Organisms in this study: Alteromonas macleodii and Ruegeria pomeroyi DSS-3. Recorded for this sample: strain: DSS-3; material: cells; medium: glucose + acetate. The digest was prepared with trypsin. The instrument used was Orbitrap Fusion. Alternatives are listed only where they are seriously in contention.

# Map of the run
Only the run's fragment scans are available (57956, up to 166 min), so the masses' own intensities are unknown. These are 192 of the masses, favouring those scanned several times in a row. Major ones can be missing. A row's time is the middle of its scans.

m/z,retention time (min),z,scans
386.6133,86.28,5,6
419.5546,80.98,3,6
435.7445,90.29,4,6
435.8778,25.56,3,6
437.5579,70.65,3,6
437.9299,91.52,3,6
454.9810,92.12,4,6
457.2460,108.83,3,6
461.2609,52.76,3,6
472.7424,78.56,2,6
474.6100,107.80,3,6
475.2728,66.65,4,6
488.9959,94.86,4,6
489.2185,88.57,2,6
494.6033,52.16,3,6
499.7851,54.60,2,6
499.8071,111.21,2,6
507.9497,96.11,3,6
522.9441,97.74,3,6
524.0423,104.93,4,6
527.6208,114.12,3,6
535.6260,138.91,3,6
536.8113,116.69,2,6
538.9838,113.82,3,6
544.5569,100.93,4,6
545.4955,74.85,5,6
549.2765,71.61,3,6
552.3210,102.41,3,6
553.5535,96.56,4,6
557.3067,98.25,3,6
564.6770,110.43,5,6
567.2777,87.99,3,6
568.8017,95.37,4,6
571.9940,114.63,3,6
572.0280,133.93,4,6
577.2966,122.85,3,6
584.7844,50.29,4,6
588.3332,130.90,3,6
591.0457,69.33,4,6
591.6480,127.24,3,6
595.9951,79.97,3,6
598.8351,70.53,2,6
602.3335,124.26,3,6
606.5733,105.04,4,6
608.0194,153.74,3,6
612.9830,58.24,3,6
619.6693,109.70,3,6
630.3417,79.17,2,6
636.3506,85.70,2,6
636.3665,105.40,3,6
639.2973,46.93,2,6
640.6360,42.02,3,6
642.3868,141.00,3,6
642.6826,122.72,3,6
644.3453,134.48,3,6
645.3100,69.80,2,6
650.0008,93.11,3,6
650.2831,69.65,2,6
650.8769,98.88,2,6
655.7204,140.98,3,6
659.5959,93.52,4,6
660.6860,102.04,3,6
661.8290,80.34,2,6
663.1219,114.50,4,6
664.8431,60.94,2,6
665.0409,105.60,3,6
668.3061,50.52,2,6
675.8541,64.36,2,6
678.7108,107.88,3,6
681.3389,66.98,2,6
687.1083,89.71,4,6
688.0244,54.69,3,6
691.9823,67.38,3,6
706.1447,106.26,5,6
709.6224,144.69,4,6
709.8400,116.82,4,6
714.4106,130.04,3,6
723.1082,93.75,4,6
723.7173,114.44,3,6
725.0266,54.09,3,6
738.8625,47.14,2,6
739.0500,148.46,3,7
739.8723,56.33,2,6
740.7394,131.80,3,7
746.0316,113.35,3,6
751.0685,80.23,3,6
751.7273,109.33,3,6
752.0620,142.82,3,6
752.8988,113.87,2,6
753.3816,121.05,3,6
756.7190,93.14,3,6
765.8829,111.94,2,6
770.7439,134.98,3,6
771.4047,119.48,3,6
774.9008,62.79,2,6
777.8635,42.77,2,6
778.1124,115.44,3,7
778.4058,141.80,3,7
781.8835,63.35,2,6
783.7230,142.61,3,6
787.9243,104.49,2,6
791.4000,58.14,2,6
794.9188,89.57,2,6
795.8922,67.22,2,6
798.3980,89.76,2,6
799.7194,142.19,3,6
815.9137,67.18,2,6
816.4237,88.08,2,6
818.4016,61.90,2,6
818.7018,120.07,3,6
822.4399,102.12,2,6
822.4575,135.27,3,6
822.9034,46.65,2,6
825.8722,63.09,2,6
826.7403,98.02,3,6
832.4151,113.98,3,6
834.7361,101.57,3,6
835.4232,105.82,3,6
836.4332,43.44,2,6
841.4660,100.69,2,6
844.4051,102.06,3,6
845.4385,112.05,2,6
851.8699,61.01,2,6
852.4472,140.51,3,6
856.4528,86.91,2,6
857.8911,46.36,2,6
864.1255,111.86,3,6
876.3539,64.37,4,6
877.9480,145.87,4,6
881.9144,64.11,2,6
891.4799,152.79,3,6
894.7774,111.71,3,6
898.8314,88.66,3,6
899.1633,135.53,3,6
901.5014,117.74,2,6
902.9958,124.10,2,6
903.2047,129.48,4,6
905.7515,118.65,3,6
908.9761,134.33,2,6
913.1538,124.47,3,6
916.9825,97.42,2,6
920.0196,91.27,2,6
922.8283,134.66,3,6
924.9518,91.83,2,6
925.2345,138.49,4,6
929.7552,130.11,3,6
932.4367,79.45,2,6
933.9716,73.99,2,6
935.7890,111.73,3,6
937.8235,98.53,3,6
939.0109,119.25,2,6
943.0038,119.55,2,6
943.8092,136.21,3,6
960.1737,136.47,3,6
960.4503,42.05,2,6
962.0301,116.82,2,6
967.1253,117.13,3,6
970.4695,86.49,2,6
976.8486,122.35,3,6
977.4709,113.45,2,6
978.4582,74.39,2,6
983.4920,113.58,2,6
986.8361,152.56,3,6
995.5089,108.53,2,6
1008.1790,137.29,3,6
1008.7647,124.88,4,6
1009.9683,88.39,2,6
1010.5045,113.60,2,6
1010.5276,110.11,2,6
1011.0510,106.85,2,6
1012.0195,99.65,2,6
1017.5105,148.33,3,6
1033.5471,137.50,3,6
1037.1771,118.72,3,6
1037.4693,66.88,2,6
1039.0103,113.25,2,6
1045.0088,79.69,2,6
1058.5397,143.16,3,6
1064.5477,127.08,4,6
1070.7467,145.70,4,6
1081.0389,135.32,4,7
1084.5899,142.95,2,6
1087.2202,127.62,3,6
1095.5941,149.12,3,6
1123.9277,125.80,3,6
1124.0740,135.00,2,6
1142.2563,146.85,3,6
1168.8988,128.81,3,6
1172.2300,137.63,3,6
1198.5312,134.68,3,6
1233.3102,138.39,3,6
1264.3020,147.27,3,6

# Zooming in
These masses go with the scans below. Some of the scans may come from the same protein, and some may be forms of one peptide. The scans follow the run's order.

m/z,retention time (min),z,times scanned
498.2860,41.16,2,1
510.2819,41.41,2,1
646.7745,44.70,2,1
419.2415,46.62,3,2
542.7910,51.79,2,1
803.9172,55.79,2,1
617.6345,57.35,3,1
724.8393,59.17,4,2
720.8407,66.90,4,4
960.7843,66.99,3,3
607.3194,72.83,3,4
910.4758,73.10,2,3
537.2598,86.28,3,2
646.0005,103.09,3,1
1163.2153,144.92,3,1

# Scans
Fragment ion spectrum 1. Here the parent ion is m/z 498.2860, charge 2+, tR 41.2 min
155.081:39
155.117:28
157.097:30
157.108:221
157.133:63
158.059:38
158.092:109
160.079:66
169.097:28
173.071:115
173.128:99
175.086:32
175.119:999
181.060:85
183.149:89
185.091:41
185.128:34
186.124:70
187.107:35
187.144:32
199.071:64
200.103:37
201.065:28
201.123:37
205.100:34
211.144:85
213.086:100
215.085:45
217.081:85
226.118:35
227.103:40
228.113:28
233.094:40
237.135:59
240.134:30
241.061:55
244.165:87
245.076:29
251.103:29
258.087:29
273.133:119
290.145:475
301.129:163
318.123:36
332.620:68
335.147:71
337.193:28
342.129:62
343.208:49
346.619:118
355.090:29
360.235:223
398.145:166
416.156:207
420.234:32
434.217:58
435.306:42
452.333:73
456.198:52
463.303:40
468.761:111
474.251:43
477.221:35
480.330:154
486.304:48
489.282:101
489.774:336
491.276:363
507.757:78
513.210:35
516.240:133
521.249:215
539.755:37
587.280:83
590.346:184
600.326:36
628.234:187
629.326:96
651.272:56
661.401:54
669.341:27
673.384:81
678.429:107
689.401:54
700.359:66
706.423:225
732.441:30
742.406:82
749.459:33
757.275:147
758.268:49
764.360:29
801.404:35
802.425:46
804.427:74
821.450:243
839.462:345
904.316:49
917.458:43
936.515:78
Leading candidate: RPILPEDR, probability 99%
Fragment matches:
175.119 → y(1) +R
290.145 → y(2) +D
516.240 → y(4) +PE
629.326 → y(5) +L
742.406 → y(6) +I
839.462 → y(7) +P
420.234 → y(7)^2
480.330 → b(4)
706.423 → b(6) +PE
821.450 → b(7) +D
157.108 → y(1)-18
158.092 → y(1)-17
237.135 → b(2)-17
463.303 → b(4)-17
689.401 → b(6)-17
804.427 → b(7)-17
452.333 → a(4)
678.429 → a(6)
489.282 → prec-18^2
489.774 → prec-17^2
342.129 → internal PED

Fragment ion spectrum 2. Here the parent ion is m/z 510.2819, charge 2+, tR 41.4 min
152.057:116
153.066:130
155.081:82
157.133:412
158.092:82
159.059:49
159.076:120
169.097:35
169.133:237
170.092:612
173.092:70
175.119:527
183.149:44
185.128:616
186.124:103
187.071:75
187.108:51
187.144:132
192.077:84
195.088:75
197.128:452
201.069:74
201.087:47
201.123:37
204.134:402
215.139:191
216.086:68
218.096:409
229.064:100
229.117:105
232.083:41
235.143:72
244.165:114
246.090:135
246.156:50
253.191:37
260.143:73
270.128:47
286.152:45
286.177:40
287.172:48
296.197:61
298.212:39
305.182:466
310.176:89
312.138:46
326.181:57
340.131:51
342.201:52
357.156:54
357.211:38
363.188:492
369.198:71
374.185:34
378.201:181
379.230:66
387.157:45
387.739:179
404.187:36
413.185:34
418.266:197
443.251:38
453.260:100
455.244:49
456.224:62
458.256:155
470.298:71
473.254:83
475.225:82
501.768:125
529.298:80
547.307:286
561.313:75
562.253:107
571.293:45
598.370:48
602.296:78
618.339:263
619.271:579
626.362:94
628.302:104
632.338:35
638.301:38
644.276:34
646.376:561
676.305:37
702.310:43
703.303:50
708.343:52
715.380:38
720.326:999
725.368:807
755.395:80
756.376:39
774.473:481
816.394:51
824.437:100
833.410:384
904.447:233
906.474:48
Leading candidate: NMKVEITGK, probability 99%
Fragment matches:
204.134 → y(2) +GK
305.182 → y(3) +T
418.266 → y(4) +I
547.307 → y(5) +E
646.376 → y(6) +V
774.473 → y(7) +K
387.739 → y(7)^2
453.260 → y(8)^2 +M
246.090 → b(2) +NM
374.185 → b(3) +K
473.254 → b(4) +V
602.296 → b(5) +E
715.380 → b(6) +I
186.124 → y(2)-18
187.108 → y(2)-17
287.172 → y(3)-18
201.123 → y(4)-17^2
529.298 → y(5)-18
379.230 → y(7)-17^2
229.064 → b(2)-17
357.156 → b(3)-17
455.244 → b(4)-18
456.224 → b(4)-17
218.096 → a(2)
501.768 → prec-17^2
342.201 → internal VEI
357.211 → internal KVE
443.251 → internal VEIT
470.298 → internal KVEI
Likely co-fragmented peptide: IAITGSANDR (2+), giving y(1) 175.119, b(2) 185.128, b(3) 298.212, y(3) 404.187, y(4) 475.225, y(5) 562.253, y(7) 720.326, y(8) 833.410, y(9) 904.447

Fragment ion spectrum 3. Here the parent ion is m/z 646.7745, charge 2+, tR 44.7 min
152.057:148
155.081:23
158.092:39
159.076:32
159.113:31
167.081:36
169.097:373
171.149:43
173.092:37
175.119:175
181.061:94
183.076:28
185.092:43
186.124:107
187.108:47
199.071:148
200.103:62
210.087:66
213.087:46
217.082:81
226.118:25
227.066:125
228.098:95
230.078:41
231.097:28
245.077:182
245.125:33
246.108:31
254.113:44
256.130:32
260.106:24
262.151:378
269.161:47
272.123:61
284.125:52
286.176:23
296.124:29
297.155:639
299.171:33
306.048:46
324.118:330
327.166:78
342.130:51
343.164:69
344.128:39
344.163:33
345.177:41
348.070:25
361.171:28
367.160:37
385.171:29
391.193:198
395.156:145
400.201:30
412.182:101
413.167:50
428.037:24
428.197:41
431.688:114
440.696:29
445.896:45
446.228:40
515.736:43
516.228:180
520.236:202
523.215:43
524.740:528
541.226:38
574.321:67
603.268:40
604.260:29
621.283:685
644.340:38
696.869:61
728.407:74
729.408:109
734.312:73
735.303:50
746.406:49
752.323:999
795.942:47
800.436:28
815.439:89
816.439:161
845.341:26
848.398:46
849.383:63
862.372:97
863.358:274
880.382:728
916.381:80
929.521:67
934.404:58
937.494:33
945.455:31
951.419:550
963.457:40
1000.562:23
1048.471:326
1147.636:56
Leading candidate: EDPAQMTEESR, probability 99%
Fragment matches:
175.119 → y(1) +R
262.151 → y(2) +S
391.193 → y(3) +E
520.236 → y(4) +E
621.283 → y(5) +T
752.323 → y(6) +M
880.382 → y(7) +Q
440.696 → y(7)^2
951.419 → y(8) +A
1048.471 → y(9) +P
524.740 → y(9)^2
245.077 → b(2) +ED
342.130 → b(3) +P
413.167 → b(4) +A
541.226 → b(5) +Q
158.092 → y(1)-17
245.125 → y(2)-17
603.268 → y(5)-18
604.260 → y(5)-17
734.312 → y(6)-18
735.303 → y(6)-17
862.372 → y(7)-18
863.358 → y(7)-17
431.688 → y(7)-18^2
515.736 → y(9)-18^2
516.228 → y(9)-17^2
227.066 → b(2)-18
324.118 → b(3)-18
395.156 → b(4)-18
523.215 → b(5)-18
217.082 → a(2)
385.171 → a(4)
169.097 → internal PA
185.092 → internal DP-28
200.103 → internal AQ
213.087 → internal DP
231.097 → internal TE
260.106 → internal QM
284.125 → internal DPA
297.155 → internal PAQ
412.182 → internal DPAQ
428.197 → internal PAQM
Likely co-fragmented peptide: ASSVVVSGTPIHRPNGQTK (3+), giving b(2) 159.076, b(3) 246.108, b(4) 345.177, y(6) 644.340, y(7) 800.436, y(8) 937.494, y(10) 1147.636

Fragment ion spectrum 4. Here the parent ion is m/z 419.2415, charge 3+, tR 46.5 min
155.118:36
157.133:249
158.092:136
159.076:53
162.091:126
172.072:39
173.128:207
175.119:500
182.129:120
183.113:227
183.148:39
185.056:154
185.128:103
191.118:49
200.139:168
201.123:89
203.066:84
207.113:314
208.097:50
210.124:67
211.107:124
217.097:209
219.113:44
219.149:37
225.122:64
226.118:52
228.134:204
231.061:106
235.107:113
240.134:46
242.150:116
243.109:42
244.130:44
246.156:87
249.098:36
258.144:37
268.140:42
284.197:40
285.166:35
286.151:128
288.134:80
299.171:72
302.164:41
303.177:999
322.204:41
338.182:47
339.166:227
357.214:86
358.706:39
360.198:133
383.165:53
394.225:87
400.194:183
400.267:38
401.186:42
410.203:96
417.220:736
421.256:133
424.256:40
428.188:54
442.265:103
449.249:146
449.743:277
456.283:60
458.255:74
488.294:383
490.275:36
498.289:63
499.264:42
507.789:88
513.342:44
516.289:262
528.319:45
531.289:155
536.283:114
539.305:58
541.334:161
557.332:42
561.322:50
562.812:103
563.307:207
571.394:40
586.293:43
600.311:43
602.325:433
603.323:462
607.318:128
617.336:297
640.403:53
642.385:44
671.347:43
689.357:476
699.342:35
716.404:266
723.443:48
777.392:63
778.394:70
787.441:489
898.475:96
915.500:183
Leading candidate: IQVQALDKNAR, probability 99%
Fragment matches:
175.119 → y(1) +R
246.156 → y(2) +A
360.198 → y(3) +N
488.294 → y(4) +K
603.323 → y(5) +D
302.164 → y(5)^2
716.404 → y(6) +L
358.706 → y(6)^2
787.441 → y(7) +A
394.225 → y(7)^2
915.500 → y(8) +Q
458.255 → y(8)^2
507.789 → y(9)^2 +V
242.150 → b(2) +IQ
158.092 → y(1)-17
586.293 → y(5)-17
898.475 → y(8)-17
449.249 → y(8)-18^2
449.743 → y(8)-17^2
562.812 → y(10)-18^2
563.307 → y(10)-17^2
225.122 → b(2)-17
299.171 → internal VQA
357.214 → internal LDK
Likely co-fragmented peptide: AIKEVVTVNGAR (3+), giving b(2) 185.128, y(3) 303.177, y(4) 417.220, b(4) 442.265, y(5) 516.289, b(5) 541.334, y(6) 617.336, b(6) 640.403

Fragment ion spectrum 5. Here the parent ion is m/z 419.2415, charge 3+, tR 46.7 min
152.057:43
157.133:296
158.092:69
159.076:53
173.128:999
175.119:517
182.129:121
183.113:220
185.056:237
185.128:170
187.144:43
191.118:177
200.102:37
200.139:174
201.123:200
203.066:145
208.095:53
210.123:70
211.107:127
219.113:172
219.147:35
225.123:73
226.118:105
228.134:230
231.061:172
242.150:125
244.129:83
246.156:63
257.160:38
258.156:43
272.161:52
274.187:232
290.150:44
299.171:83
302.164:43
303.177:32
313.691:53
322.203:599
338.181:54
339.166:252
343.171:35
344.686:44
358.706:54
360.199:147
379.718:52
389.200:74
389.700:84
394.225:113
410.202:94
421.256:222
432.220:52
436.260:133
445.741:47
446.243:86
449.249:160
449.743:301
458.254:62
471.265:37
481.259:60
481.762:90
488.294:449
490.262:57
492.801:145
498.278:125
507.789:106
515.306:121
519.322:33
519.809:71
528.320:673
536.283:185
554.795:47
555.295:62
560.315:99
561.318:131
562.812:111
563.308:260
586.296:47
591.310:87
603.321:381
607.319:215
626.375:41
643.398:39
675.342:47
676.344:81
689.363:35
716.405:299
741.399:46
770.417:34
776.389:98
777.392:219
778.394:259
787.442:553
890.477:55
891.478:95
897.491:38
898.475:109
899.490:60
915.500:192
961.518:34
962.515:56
Same precursor as scan 4 and at about the same time. The peaks in common include that scan's y(5)^2, y(6), y(6)^2, y(7), y(7)^2, y(8), y(8)^2 and y(9)^2.
Leading candidate: IQVQALDKNAR, probability 99%
Fragment matches:
175.119 → y(1) +R
246.156 → y(2) +A
360.199 → y(3) +N
488.294 → y(4) +K
603.321 → y(5) +D
302.164 → y(5)^2
716.405 → y(6) +L
358.706 → y(6)^2
787.442 → y(7) +A
394.225 → y(7)^2
915.500 → y(8) +Q
458.254 → y(8)^2
507.789 → y(9)^2 +V
242.150 → b(2) +IQ
158.092 → y(1)-17
343.171 → y(3)-17
471.265 → y(4)-17
586.296 → y(5)-17
770.417 → y(7)-17
897.491 → y(8)-18
898.475 → y(8)-17
449.249 → y(8)-18^2
449.743 → y(8)-17^2
562.812 → y(10)-18^2
563.308 → y(10)-17^2
225.123 → b(2)-17
299.171 → internal VQA

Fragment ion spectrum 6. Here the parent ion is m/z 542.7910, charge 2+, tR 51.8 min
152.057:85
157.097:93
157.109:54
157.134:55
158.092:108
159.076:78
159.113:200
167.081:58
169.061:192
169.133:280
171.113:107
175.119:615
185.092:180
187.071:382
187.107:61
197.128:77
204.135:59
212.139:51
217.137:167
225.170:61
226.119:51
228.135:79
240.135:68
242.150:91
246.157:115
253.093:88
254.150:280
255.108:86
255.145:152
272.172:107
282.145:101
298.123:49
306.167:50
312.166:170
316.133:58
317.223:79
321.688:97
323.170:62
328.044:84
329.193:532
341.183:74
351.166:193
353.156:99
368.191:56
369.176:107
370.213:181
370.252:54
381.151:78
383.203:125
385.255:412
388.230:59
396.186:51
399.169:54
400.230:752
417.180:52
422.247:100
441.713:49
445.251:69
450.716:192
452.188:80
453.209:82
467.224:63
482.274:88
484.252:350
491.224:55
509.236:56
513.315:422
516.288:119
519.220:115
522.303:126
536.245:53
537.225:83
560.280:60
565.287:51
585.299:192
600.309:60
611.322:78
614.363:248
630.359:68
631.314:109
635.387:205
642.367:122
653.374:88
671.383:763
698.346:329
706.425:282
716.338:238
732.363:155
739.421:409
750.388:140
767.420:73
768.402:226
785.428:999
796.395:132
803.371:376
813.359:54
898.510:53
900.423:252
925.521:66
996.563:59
Leading candidate: EGINGTIAGPR, probability 99%
Fragment matches:
175.119 → y(1) +R
272.172 → y(2) +P
329.193 → y(3) +G
400.230 → y(4) +A
513.315 → y(5) +I
614.363 → y(6) +T
671.383 → y(7) +G
785.428 → y(8) +N
898.510 → y(9) +I
187.071 → b(2) +EG
157.109 → y(1)-18
158.092 → y(1)-17
255.145 → y(2)-17
312.166 → y(3)-17
383.203 → y(4)-17
653.374 → y(7)-18
767.420 → y(8)-18
768.402 → y(8)-17
169.061 → b(2)-18
282.145 → b(3)-18
396.186 → b(4)-18
453.209 → b(5)-18
159.076 → a(2)
171.113 → internal GI
226.119 → internal AGP
228.135 → internal IN
242.150 → internal IAG
Likely co-fragmented peptide: SVPSMTPPDR (2+), giving b(2) 187.107, y(4) 484.252, y(5) 585.299, y(6) 716.338, y(7) 803.371, y(8) 900.423

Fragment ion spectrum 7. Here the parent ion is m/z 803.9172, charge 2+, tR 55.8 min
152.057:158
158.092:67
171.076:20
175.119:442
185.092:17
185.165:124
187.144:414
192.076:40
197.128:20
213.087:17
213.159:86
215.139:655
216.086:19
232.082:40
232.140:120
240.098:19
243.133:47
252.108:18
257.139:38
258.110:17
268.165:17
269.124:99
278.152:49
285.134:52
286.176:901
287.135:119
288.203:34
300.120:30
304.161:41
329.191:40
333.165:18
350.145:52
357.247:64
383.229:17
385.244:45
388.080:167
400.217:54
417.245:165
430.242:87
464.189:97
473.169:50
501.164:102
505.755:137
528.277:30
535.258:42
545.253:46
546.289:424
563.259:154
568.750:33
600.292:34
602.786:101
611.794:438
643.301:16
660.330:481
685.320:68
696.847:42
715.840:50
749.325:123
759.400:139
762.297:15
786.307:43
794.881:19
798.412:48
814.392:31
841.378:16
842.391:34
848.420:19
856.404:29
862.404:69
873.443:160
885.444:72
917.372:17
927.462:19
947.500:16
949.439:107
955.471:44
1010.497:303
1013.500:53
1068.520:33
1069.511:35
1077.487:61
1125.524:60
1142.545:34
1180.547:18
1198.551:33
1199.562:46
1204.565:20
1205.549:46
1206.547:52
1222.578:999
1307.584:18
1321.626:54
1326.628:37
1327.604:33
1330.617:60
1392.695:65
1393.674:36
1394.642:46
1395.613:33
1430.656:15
Leading candidate: TIAVPDHNVPTTEGR, probability 90%
Fragment matches:
175.119 → y(1) +R
232.140 → y(2) +G
660.330 → y(6)
759.400 → y(7) +V
873.443 → y(8) +N
1010.497 → y(9) +H
505.755 → y(9)^2
1125.524 → y(10) +D
1222.578 → y(11) +P
611.794 → y(11)^2
1392.695 → y(13) +AV
696.847 → y(13)^2
215.139 → b(2) +TI
286.176 → b(3) +A
385.244 → b(4) +V
848.420 → b(8)
947.500 → b(9) +V
158.092 → y(1)-17
643.301 → y(6)-17
856.404 → y(8)-17
1204.565 → y(11)-18
1205.549 → y(11)-17
602.786 → y(11)-18^2
197.128 → b(2)-18
268.165 → b(3)-18
187.144 → a(2)
357.247 → a(4)
185.092 → internal PD-28
213.087 → internal PD
252.108 → internal HN
350.145 → internal PDH
464.189 → internal PDHN
563.259 → internal PDHNV
Likely co-fragmented peptide: LVSTEQSLGM(ox)DTGPR (2+), giving b(2) 213.159, y(3) 329.191, y(4) 430.242, y(7) 749.325, y(8) 862.404, y(9) 949.439, y(11) 1206.547, y(12) 1307.584

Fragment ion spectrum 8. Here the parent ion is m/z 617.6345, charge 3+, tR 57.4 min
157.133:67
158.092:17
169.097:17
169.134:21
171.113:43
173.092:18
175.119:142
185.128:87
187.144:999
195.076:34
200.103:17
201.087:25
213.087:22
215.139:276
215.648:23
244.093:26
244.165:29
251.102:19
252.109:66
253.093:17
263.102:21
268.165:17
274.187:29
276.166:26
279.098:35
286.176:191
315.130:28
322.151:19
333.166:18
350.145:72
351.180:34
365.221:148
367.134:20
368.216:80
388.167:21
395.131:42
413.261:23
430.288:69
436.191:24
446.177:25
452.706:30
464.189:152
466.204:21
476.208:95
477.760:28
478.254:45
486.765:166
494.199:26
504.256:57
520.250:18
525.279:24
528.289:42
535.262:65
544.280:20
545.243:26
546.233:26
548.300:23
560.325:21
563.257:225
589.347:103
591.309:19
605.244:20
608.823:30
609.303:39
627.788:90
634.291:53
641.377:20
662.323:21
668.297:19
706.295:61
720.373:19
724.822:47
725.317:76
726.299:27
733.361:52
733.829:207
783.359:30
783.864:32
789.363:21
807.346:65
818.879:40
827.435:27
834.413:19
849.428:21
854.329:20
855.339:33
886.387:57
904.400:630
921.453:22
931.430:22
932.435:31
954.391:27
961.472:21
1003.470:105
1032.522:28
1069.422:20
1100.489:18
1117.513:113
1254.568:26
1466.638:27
Against scan 7, the neutral mass is about 244.06 Da heavier. Recurring here: that scan's b(2) and b(3). Shifted by that mass: that scan's y(2) to 476.208 (y(4) here), y(6) to 904.400 (y(8) here), y(7) to 1003.470 (y(9) here), y(8) to 1117.513 (y(10) here), y(9) to 1254.568 (y(11) here).
Leading candidate: TIAVPDHNVPTTEGRED, probability 99%
Fragment matches:
476.208 → y(4)
605.244 → y(5) +E
706.295 → y(6) +T
807.346 → y(7) +T
904.400 → y(8) +P
452.706 → y(8)^2
1003.470 → y(9) +V
1117.513 → y(10) +N
1254.568 → y(11) +H
627.788 → y(11)^2
1466.638 → y(13) +PD
733.829 → y(13)^2
783.359 → y(14)^2 +V
818.879 → y(15)^2 +A
215.139 → b(2) +TI
286.176 → b(3) +A
886.387 → y(8)-18
1100.489 → y(10)-17
724.822 → y(13)-18^2
725.317 → y(13)-17^2
268.165 → b(3)-18
187.144 → a(2)
157.133 → internal IA-28
171.113 → internal AV
185.128 → internal IA
213.087 → internal PD
252.109 → internal HN
253.093 → internal DH
350.145 → internal PDH
367.134 → internal DHN
464.189 → internal PDHN
466.204 → internal DHNV
563.257 → internal PDHNV
783.864 → y(14)^2 isotope

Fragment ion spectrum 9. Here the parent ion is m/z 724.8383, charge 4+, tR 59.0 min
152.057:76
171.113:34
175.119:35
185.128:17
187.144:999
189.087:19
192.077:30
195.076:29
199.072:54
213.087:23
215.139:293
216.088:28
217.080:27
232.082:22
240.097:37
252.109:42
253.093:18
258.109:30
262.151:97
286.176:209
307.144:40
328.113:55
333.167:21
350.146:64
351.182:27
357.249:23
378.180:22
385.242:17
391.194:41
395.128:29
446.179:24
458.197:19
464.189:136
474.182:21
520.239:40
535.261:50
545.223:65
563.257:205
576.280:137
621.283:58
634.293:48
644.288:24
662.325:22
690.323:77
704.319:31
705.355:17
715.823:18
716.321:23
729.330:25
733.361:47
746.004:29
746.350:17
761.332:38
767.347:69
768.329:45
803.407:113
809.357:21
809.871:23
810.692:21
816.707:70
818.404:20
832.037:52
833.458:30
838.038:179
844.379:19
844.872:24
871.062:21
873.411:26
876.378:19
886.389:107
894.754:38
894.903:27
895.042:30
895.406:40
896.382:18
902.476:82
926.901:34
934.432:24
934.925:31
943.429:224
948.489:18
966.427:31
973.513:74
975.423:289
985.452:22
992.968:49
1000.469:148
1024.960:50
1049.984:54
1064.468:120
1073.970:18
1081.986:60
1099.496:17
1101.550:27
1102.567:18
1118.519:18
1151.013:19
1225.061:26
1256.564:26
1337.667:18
Compared with scan 8, the neutral mass is about 1045.44 Da heavier. Recurring here: scan 8's b(2) and b(3). Shifted by that mass, divided by the ion's charge: scan 8's y(8)^2 to 975.423 (y(17)^2 here), y(13)^2 to 1256.564 (y(22)^2 here).
Leading candidate: TIAVPDHNVPTTEGREDPAQM(ox)TEESR, probability 99%
Fragment matches:
175.119 → y(1) +R
262.151 → y(2) +S
391.194 → y(3) +E
520.239 → y(4) +E
621.283 → y(5) +T
768.329 → y(6) +M(ox)
896.382 → y(7) +Q
1064.468 → y(9) +PA
761.332 → y(13)^2
876.378 → y(15)^2 +TE
926.901 → y(16)^2 +T
975.423 → y(17)^2 +P
1024.960 → y(18)^2 +V
1081.986 → y(19)^2 +N
767.347 → y(20)^3 +H
1256.564 → y(22)^2 +PD
838.038 → y(22)^3
871.062 → y(23)^3 +V
215.139 → b(2) +TI
286.176 → b(3) +A
385.242 → b(4) +V
252.109 → y(4)-17^2
704.319 → y(6)-64
1000.469 → y(9)-64
729.330 → y(13)-64^2
844.379 → y(15)-64^2
894.903 → y(16)-64^2
943.429 → y(17)-64^2
966.427 → y(17)-18^2
992.968 → y(18)-64^2
1049.984 → y(19)-64^2
187.144 → a(2)
357.249 → a(4)
171.113 → internal AV
185.128 → internal IA
213.087 → internal PD
253.093 → internal DH
350.146 → internal PDH
458.197 → internal GRED
464.189 → internal PDHN
563.257 → internal PDHNV
895.406 → y(16)-64^2 isotope
Likely co-fragmented peptide: DTEQAVLNPTAC(cam)K (2+), giving b(2) 217.080, y(2) 307.144, y(3) 378.180, b(4) 474.182, b(5) 545.223, y(5) 576.280, b(6) 644.288, y(6) 690.323, y(7) 803.407, y(8) 902.476, y(9) 973.513

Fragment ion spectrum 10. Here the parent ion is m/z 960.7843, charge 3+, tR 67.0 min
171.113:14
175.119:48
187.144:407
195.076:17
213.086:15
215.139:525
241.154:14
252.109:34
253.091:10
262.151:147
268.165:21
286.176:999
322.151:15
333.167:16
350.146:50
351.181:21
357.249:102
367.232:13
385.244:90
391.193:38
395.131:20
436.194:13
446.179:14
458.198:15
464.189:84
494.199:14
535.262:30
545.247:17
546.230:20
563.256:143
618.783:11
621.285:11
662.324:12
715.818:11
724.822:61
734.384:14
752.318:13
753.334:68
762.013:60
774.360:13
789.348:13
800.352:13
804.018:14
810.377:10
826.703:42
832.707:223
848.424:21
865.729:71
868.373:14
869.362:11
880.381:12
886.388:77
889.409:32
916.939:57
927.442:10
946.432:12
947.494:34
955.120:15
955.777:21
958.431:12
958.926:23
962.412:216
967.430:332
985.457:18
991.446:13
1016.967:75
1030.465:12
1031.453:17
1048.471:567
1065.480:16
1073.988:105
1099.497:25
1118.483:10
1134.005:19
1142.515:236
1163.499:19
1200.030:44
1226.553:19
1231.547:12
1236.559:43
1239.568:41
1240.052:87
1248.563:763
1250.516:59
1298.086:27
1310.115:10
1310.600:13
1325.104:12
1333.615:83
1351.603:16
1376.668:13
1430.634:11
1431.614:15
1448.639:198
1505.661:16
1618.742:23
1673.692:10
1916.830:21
Relative to scan 9, this peptide measures about 15.99 Da lighter. Recurring here: scan 9's b(2), b(3), b(4), y(1), y(2), y(3) and y(5). Shifted by that mass, divided by the ion's charge: that scan's y(6) to 752.318, y(7) to 880.381, y(9) to 1048.471, y(13)^2 to 753.334, y(15)^2 to 868.373.
Leading candidate: TIAVPDHNVPTTEGREDPAQMTEESR, probability 99%
Fragment matches:
175.119 → y(1) +R
262.151 → y(2) +S
391.193 → y(3) +E
621.285 → y(5) +TE
752.318 → y(6) +M
880.381 → y(7) +Q
1048.471 → y(9) +PA
1163.499 → y(10) +D
1448.639 → y(12) +RE
724.822 → y(12)^2
1505.661 → y(13) +G
753.334 → y(13)^2
868.373 → y(15)^2 +TE
967.430 → y(17)^2 +PT
1016.967 → y(18)^2 +V
1073.988 → y(19)^2 +N
1142.515 → y(20)^2 +H
1200.030 → y(21)^2 +D
1248.563 → y(22)^2 +P
1298.086 → y(23)^2 +V
865.729 → y(23)^3
1333.615 → y(24)^2 +A
889.409 → y(24)^3
215.139 → b(2) +TI
286.176 → b(3) +A
385.244 → b(4) +V
734.384 → b(7) +PDH
848.424 → b(8) +N
947.494 → b(9) +V
916.939 → b(17)^2
252.109 → y(4)-17^2
1030.465 → y(9)-18
1031.453 → y(9)-17
1430.634 → y(12)-18
1431.614 → y(12)-17
715.818 → y(12)-18^2
1916.830 → y(17)-17
958.431 → y(17)-18^2
958.926 → y(17)-17^2
1065.480 → y(19)-17^2
1134.005 → y(20)-17^2
1240.052 → y(22)-17^2
1325.104 → y(24)-17^2
268.165 → b(3)-18
367.232 → b(4)-18
187.144 → a(2)
357.249 → a(4)
171.113 → internal AV
213.086 → internal PD
253.091 → internal DH
350.146 → internal PDH
458.198 → internal GRED
464.189 → internal PDHN
563.256 → internal PDHNV

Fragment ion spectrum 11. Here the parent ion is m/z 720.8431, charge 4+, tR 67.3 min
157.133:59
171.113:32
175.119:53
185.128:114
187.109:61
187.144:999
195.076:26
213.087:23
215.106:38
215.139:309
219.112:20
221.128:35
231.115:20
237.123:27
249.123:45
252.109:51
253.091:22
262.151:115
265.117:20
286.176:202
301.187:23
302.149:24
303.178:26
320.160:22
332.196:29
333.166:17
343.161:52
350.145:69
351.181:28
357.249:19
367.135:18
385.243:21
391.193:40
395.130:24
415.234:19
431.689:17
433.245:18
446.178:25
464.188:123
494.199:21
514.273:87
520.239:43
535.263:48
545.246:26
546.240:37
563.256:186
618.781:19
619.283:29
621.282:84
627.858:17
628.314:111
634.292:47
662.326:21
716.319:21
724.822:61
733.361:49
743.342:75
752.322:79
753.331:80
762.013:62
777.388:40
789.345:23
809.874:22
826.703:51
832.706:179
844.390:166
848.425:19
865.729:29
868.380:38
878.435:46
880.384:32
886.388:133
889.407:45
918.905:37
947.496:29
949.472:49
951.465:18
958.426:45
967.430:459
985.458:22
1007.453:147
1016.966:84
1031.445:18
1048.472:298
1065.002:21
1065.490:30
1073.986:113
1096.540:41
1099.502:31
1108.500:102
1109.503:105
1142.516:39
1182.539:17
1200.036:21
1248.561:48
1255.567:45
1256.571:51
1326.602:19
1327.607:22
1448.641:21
The same neutral mass as scan 10, in a different charge state and at about the same time. Recurring here: that scan's y(17)^2, y(18)^2, y(19)^2, y(20)^2, y(21)^2, y(22)^2, y(23)^3 and y(24)^3.
Leading candidate: TIAVPDHNVPTTEGREDPAQMTEESR, probability 99%
Fragment matches:
175.119 → y(1) +R
262.151 → y(2) +S
391.193 → y(3) +E
520.239 → y(4) +E
621.282 → y(5) +T
752.322 → y(6) +M
880.384 → y(7) +Q
1048.472 → y(9) +PA
1448.641 → y(12) +RED
724.822 → y(12)^2
753.331 → y(13)^2 +G
868.380 → y(15)^2 +TE
918.905 → y(16)^2 +T
967.430 → y(17)^2 +P
1016.966 → y(18)^2 +V
1073.986 → y(19)^2 +N
1142.516 → y(20)^2 +H
762.013 → y(20)^3
1200.036 → y(21)^2 +D
1248.561 → y(22)^2 +P
832.706 → y(22)^3
865.729 → y(23)^3 +V
889.407 → y(24)^3 +A
215.139 → b(2) +TI
286.176 → b(3) +A
385.243 → b(4) +V
848.425 → b(8)
947.496 → b(9) +V
252.109 → y(4)-17^2
431.689 → y(7)-18^2
1031.445 → y(9)-17
958.426 → y(17)-18^2
187.144 → a(2)
357.249 → a(4)
171.113 → internal AV
213.087 → internal PD
253.091 → internal DH
350.145 → internal PDH
367.135 → internal DHN
464.188 → internal PDHN
563.256 → internal PDHNV
Likely co-fragmented peptide: IAFTYTDNPNGAR (2+), giving b(2) 185.128, y(3) 303.178, b(3) 332.196, b(4) 433.245, y(5) 514.273, y(6) 628.314, y(7) 743.342, y(8) 844.390, y(9) 1007.453, y(10) 1108.500, y(11) 1255.567, y(12) 1326.602

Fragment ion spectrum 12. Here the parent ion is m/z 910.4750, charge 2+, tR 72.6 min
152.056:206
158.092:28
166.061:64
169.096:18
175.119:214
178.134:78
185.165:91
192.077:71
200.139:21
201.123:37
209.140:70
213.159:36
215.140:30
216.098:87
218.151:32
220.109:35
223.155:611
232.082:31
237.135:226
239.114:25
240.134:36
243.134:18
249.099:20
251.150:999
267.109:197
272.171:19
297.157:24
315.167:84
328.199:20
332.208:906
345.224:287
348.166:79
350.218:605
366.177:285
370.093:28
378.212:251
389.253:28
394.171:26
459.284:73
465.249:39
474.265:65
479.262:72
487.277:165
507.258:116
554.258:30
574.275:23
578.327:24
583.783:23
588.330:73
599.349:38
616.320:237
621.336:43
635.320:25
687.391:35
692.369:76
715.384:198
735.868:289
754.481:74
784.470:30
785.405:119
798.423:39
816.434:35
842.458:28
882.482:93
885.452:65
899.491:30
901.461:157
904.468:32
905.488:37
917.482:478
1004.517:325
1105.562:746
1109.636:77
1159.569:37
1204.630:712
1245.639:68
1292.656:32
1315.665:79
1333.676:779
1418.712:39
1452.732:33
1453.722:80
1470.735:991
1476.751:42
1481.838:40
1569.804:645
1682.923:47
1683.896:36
Leading candidate: HLVHEVTSPQAFEGLR, probability 99%
Fragment matches:
175.119 → y(1) +R
345.224 → y(3) +GL
474.265 → y(4) +E
621.336 → y(5) +F
692.369 → y(6) +A
917.482 → y(8) +PQ
1004.517 → y(9) +S
1105.562 → y(10) +T
1204.630 → y(11) +V
1333.676 → y(12) +E
1470.735 → y(13) +H
735.868 → y(13)^2
1569.804 → y(14) +V
785.405 → y(14)^2
251.150 → b(2) +HL
350.218 → b(3) +V
487.277 → b(4) +H
616.320 → b(5) +E
715.384 → b(6) +V
816.434 → b(7) +T
158.092 → y(1)-17
328.199 → y(3)-17
1315.665 → y(12)-18
1452.732 → y(13)-18
332.208 → b(3)-18
798.423 → b(7)-18
885.452 → b(8)-18
223.155 → a(2)
459.284 → a(4)
687.391 → a(6)
901.461 → prec-18^2
185.165 → internal LV-28
201.123 → internal VT
209.140 → internal VH-28
213.159 → internal LV
237.135 → internal VH
239.114 → internal HE-28
249.099 → internal HE-18
267.109 → internal HE
297.157 → internal PQA
348.166 → internal VHE-18
366.177 → internal VHE
479.262 → internal LVHE

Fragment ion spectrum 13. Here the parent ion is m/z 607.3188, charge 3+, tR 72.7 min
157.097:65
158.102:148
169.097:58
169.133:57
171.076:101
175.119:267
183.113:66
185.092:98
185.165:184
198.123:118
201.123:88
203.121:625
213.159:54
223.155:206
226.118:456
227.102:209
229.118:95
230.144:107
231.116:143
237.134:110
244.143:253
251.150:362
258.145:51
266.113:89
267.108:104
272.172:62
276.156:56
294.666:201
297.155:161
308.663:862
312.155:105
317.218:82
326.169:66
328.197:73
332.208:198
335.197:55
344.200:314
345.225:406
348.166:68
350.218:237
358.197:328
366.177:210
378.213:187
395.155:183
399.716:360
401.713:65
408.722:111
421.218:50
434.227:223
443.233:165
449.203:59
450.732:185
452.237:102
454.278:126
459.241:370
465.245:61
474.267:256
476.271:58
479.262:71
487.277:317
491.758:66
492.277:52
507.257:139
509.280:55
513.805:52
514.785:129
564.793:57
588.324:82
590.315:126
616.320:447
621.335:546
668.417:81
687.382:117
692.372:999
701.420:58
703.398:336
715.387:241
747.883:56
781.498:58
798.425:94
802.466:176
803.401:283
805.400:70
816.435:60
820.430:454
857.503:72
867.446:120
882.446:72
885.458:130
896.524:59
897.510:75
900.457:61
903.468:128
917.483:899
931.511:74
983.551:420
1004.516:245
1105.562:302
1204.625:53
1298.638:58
The same neutral mass as scan 12, in a different charge state and at about the same time. Recurring here: that scan's y(3), y(4), y(5), y(6), y(8), y(9), y(10) and y(11).
Leading candidate: HLVHEVTSPQAFEGLR, probability 99%
Fragment matches:
175.119 → y(1) +R
345.225 → y(3) +GL
474.267 → y(4) +E
621.335 → y(5) +F
692.372 → y(6) +A
820.430 → y(7) +Q
917.483 → y(8) +P
459.241 → y(8)^2
1004.516 → y(9) +S
1105.562 → y(10) +T
1204.625 → y(11) +V
251.150 → b(2) +HL
350.218 → b(3) +V
487.277 → b(4) +H
244.143 → b(4)^2
616.320 → b(5) +E
308.663 → b(5)^2
715.387 → b(6) +V
358.197 → b(6)^2
816.435 → b(7) +T
408.722 → b(7)^2
903.468 → b(8) +S
452.237 → b(8)^2
564.793 → b(10)^2 +PQ
328.197 → y(3)-17
803.401 → y(7)-17
401.713 → y(7)-18^2
900.457 → y(8)-17
450.732 → y(8)-17^2
332.208 → b(3)-18
798.425 → b(7)-18
399.716 → b(7)-18^2
885.458 → b(8)-18
443.233 → b(8)-18^2
491.758 → b(9)-18^2
223.155 → a(2)
588.324 → a(5)
157.097 → internal SP-28
183.113 → internal VT-18
185.092 → internal SP
185.165 → internal LV-28
198.123 → internal PQ-28
201.123 → internal VT
213.159 → internal LV
226.118 → internal PQ
229.118 → internal EV
237.134 → internal VH
267.108 → internal HE
297.155 → internal PQA
348.166 → internal VHE-18
366.177 → internal VHE
465.245 → internal VHEV
479.262 → internal LVHE

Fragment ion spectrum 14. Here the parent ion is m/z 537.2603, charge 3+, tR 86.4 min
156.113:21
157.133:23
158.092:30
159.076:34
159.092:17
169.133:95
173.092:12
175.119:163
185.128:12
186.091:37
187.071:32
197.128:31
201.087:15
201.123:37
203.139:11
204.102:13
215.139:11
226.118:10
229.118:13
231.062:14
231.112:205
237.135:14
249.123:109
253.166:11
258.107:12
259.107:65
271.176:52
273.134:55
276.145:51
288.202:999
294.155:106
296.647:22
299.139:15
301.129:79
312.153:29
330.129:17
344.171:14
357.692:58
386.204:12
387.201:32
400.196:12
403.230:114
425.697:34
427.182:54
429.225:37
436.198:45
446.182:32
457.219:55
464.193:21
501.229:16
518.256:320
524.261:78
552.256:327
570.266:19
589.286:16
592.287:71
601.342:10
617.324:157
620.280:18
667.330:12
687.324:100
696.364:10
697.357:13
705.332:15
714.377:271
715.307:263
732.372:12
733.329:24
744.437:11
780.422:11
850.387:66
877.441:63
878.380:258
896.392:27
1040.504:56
Leading candidate: EFGVHYYPVDDIR, probability 99%
Fragment matches:
175.119 → y(1) +R
288.202 → y(2) +I
403.230 → y(3) +D
518.256 → y(4) +D
617.324 → y(5) +V
714.377 → y(6) +P
357.692 → y(6)^2
877.441 → y(7) +Y
1040.504 → y(8) +Y
589.286 → y(9)^2 +H
667.330 → y(11)^2 +GV
570.266 → b(5)
733.329 → b(6) +Y
896.392 → b(7) +Y
158.092 → y(1)-17
271.176 → y(2)-17
386.204 → y(3)-17
501.229 → y(4)-17
696.364 → y(6)-18
697.357 → y(6)-17
259.107 → b(2)-18
552.256 → b(5)-18
878.380 → b(7)-18
249.123 → a(2)
705.332 → a(6)
169.133 → internal PV-28
197.128 → internal PV
201.123 → internal DI-28
229.118 → internal DI
231.062 → internal DD
237.135 → internal VH
273.134 → internal HY-28
294.155 → internal GVH
301.129 → internal HY
312.153 → internal PVD
330.129 → internal VDD
400.196 → internal VHY
427.182 → internal PVDD
457.219 → internal GVHY
464.193 → internal HYY

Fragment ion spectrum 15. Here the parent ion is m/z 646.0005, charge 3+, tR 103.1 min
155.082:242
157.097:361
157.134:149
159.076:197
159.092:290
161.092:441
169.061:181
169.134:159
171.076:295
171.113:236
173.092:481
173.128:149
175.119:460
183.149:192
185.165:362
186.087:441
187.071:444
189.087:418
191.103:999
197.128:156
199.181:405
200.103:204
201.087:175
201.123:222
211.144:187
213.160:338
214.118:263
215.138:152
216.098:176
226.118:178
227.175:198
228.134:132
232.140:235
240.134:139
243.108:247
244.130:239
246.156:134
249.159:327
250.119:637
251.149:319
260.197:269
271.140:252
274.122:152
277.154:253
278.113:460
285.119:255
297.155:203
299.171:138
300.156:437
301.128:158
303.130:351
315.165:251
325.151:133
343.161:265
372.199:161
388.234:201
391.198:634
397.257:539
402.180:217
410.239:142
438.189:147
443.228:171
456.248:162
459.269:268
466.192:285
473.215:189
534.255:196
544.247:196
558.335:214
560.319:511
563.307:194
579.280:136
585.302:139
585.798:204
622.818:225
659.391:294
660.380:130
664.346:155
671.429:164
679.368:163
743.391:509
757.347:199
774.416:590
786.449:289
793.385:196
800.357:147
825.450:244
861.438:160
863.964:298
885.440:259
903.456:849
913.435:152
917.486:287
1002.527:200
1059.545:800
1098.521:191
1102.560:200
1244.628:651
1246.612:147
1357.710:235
Leading candidate: STNYLLGQGVEDVYHLK, probability 99%
Fragment matches:
260.197 → y(2) +LK
397.257 → y(3) +H
560.319 → y(4) +Y
659.391 → y(5) +V
774.416 → y(6) +D
903.456 → y(7) +E
1002.527 → y(8) +V
1059.545 → y(9) +G
1244.628 → y(11) +GQ
622.818 → y(11)^2
1357.710 → y(12) +L
189.087 → b(2) +ST
303.130 → b(3) +N
466.192 → b(4) +Y
579.280 → b(5) +L
885.440 → y(7)-18
443.228 → y(7)-18^2
585.302 → y(10)-18^2
585.798 → y(10)-17^2
171.076 → b(2)-18
285.119 → b(3)-18
161.092 → a(2)
243.108 → internal GQG
299.171 → internal LGQ
391.198 → internal NYL
Likely co-fragmented peptide: GVGELVAAQMAATA (2+), giving b(2) 157.097, y(2) 191.103, b(3) 214.118, b(4) 343.161, b(5) 456.248, b(9) 825.450

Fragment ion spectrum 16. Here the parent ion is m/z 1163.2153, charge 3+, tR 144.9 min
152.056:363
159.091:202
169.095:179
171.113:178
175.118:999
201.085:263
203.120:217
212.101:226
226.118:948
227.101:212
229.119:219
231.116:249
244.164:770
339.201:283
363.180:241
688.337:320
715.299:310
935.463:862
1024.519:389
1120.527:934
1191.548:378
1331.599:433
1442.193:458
Leading candidate: no reliable match

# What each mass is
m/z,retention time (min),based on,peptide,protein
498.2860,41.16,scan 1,RPILPEDR,trhO
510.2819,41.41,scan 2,NMKVEITGK,leuC
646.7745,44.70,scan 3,EDPAQMTEESR,leuC
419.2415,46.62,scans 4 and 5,IQVQALDKNAR,leuC
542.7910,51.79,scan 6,EGINGTIAGPR,trhO
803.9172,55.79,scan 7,TIAVPDHNVPTTEGR,leuC
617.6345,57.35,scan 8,TIAVPDHNVPTTEGRED,leuC
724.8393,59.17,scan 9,TIAVPDHNVPTTEGREDPAQM(ox)TEESR,leuC
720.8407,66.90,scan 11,TIAVPDHNVPTTEGREDPAQMTEESR,leuC
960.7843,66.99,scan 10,TIAVPDHNVPTTEGREDPAQMTEESR,leuC
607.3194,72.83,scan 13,HLVHEVTSPQAFEGLR,leuC
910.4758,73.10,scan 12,HLVHEVTSPQAFEGLR,leuC
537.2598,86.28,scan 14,EFGVHYYPVDDIR,leuC
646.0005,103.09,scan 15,STNYLLGQGVEDVYHLK,trhO
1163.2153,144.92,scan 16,no label,-

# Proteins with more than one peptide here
- Scans 1, 6 and 15: 3 peptides of tRNA uridine(34) hydroxylase (trhO, Q5LWN8). These scans cover residues 41-51, 184-200 and 247-254 of its 301 residues.
- Scans 2, 3, 4, 5, 7, 8, 9, 10, 11, 12, 13 and 14: 8 peptides of 3-isopropylmalate dehydratase large subunit (leuC, Q5LX06). These scans cover residues 31-46, 58-107 and 168-176 of its 468 residues.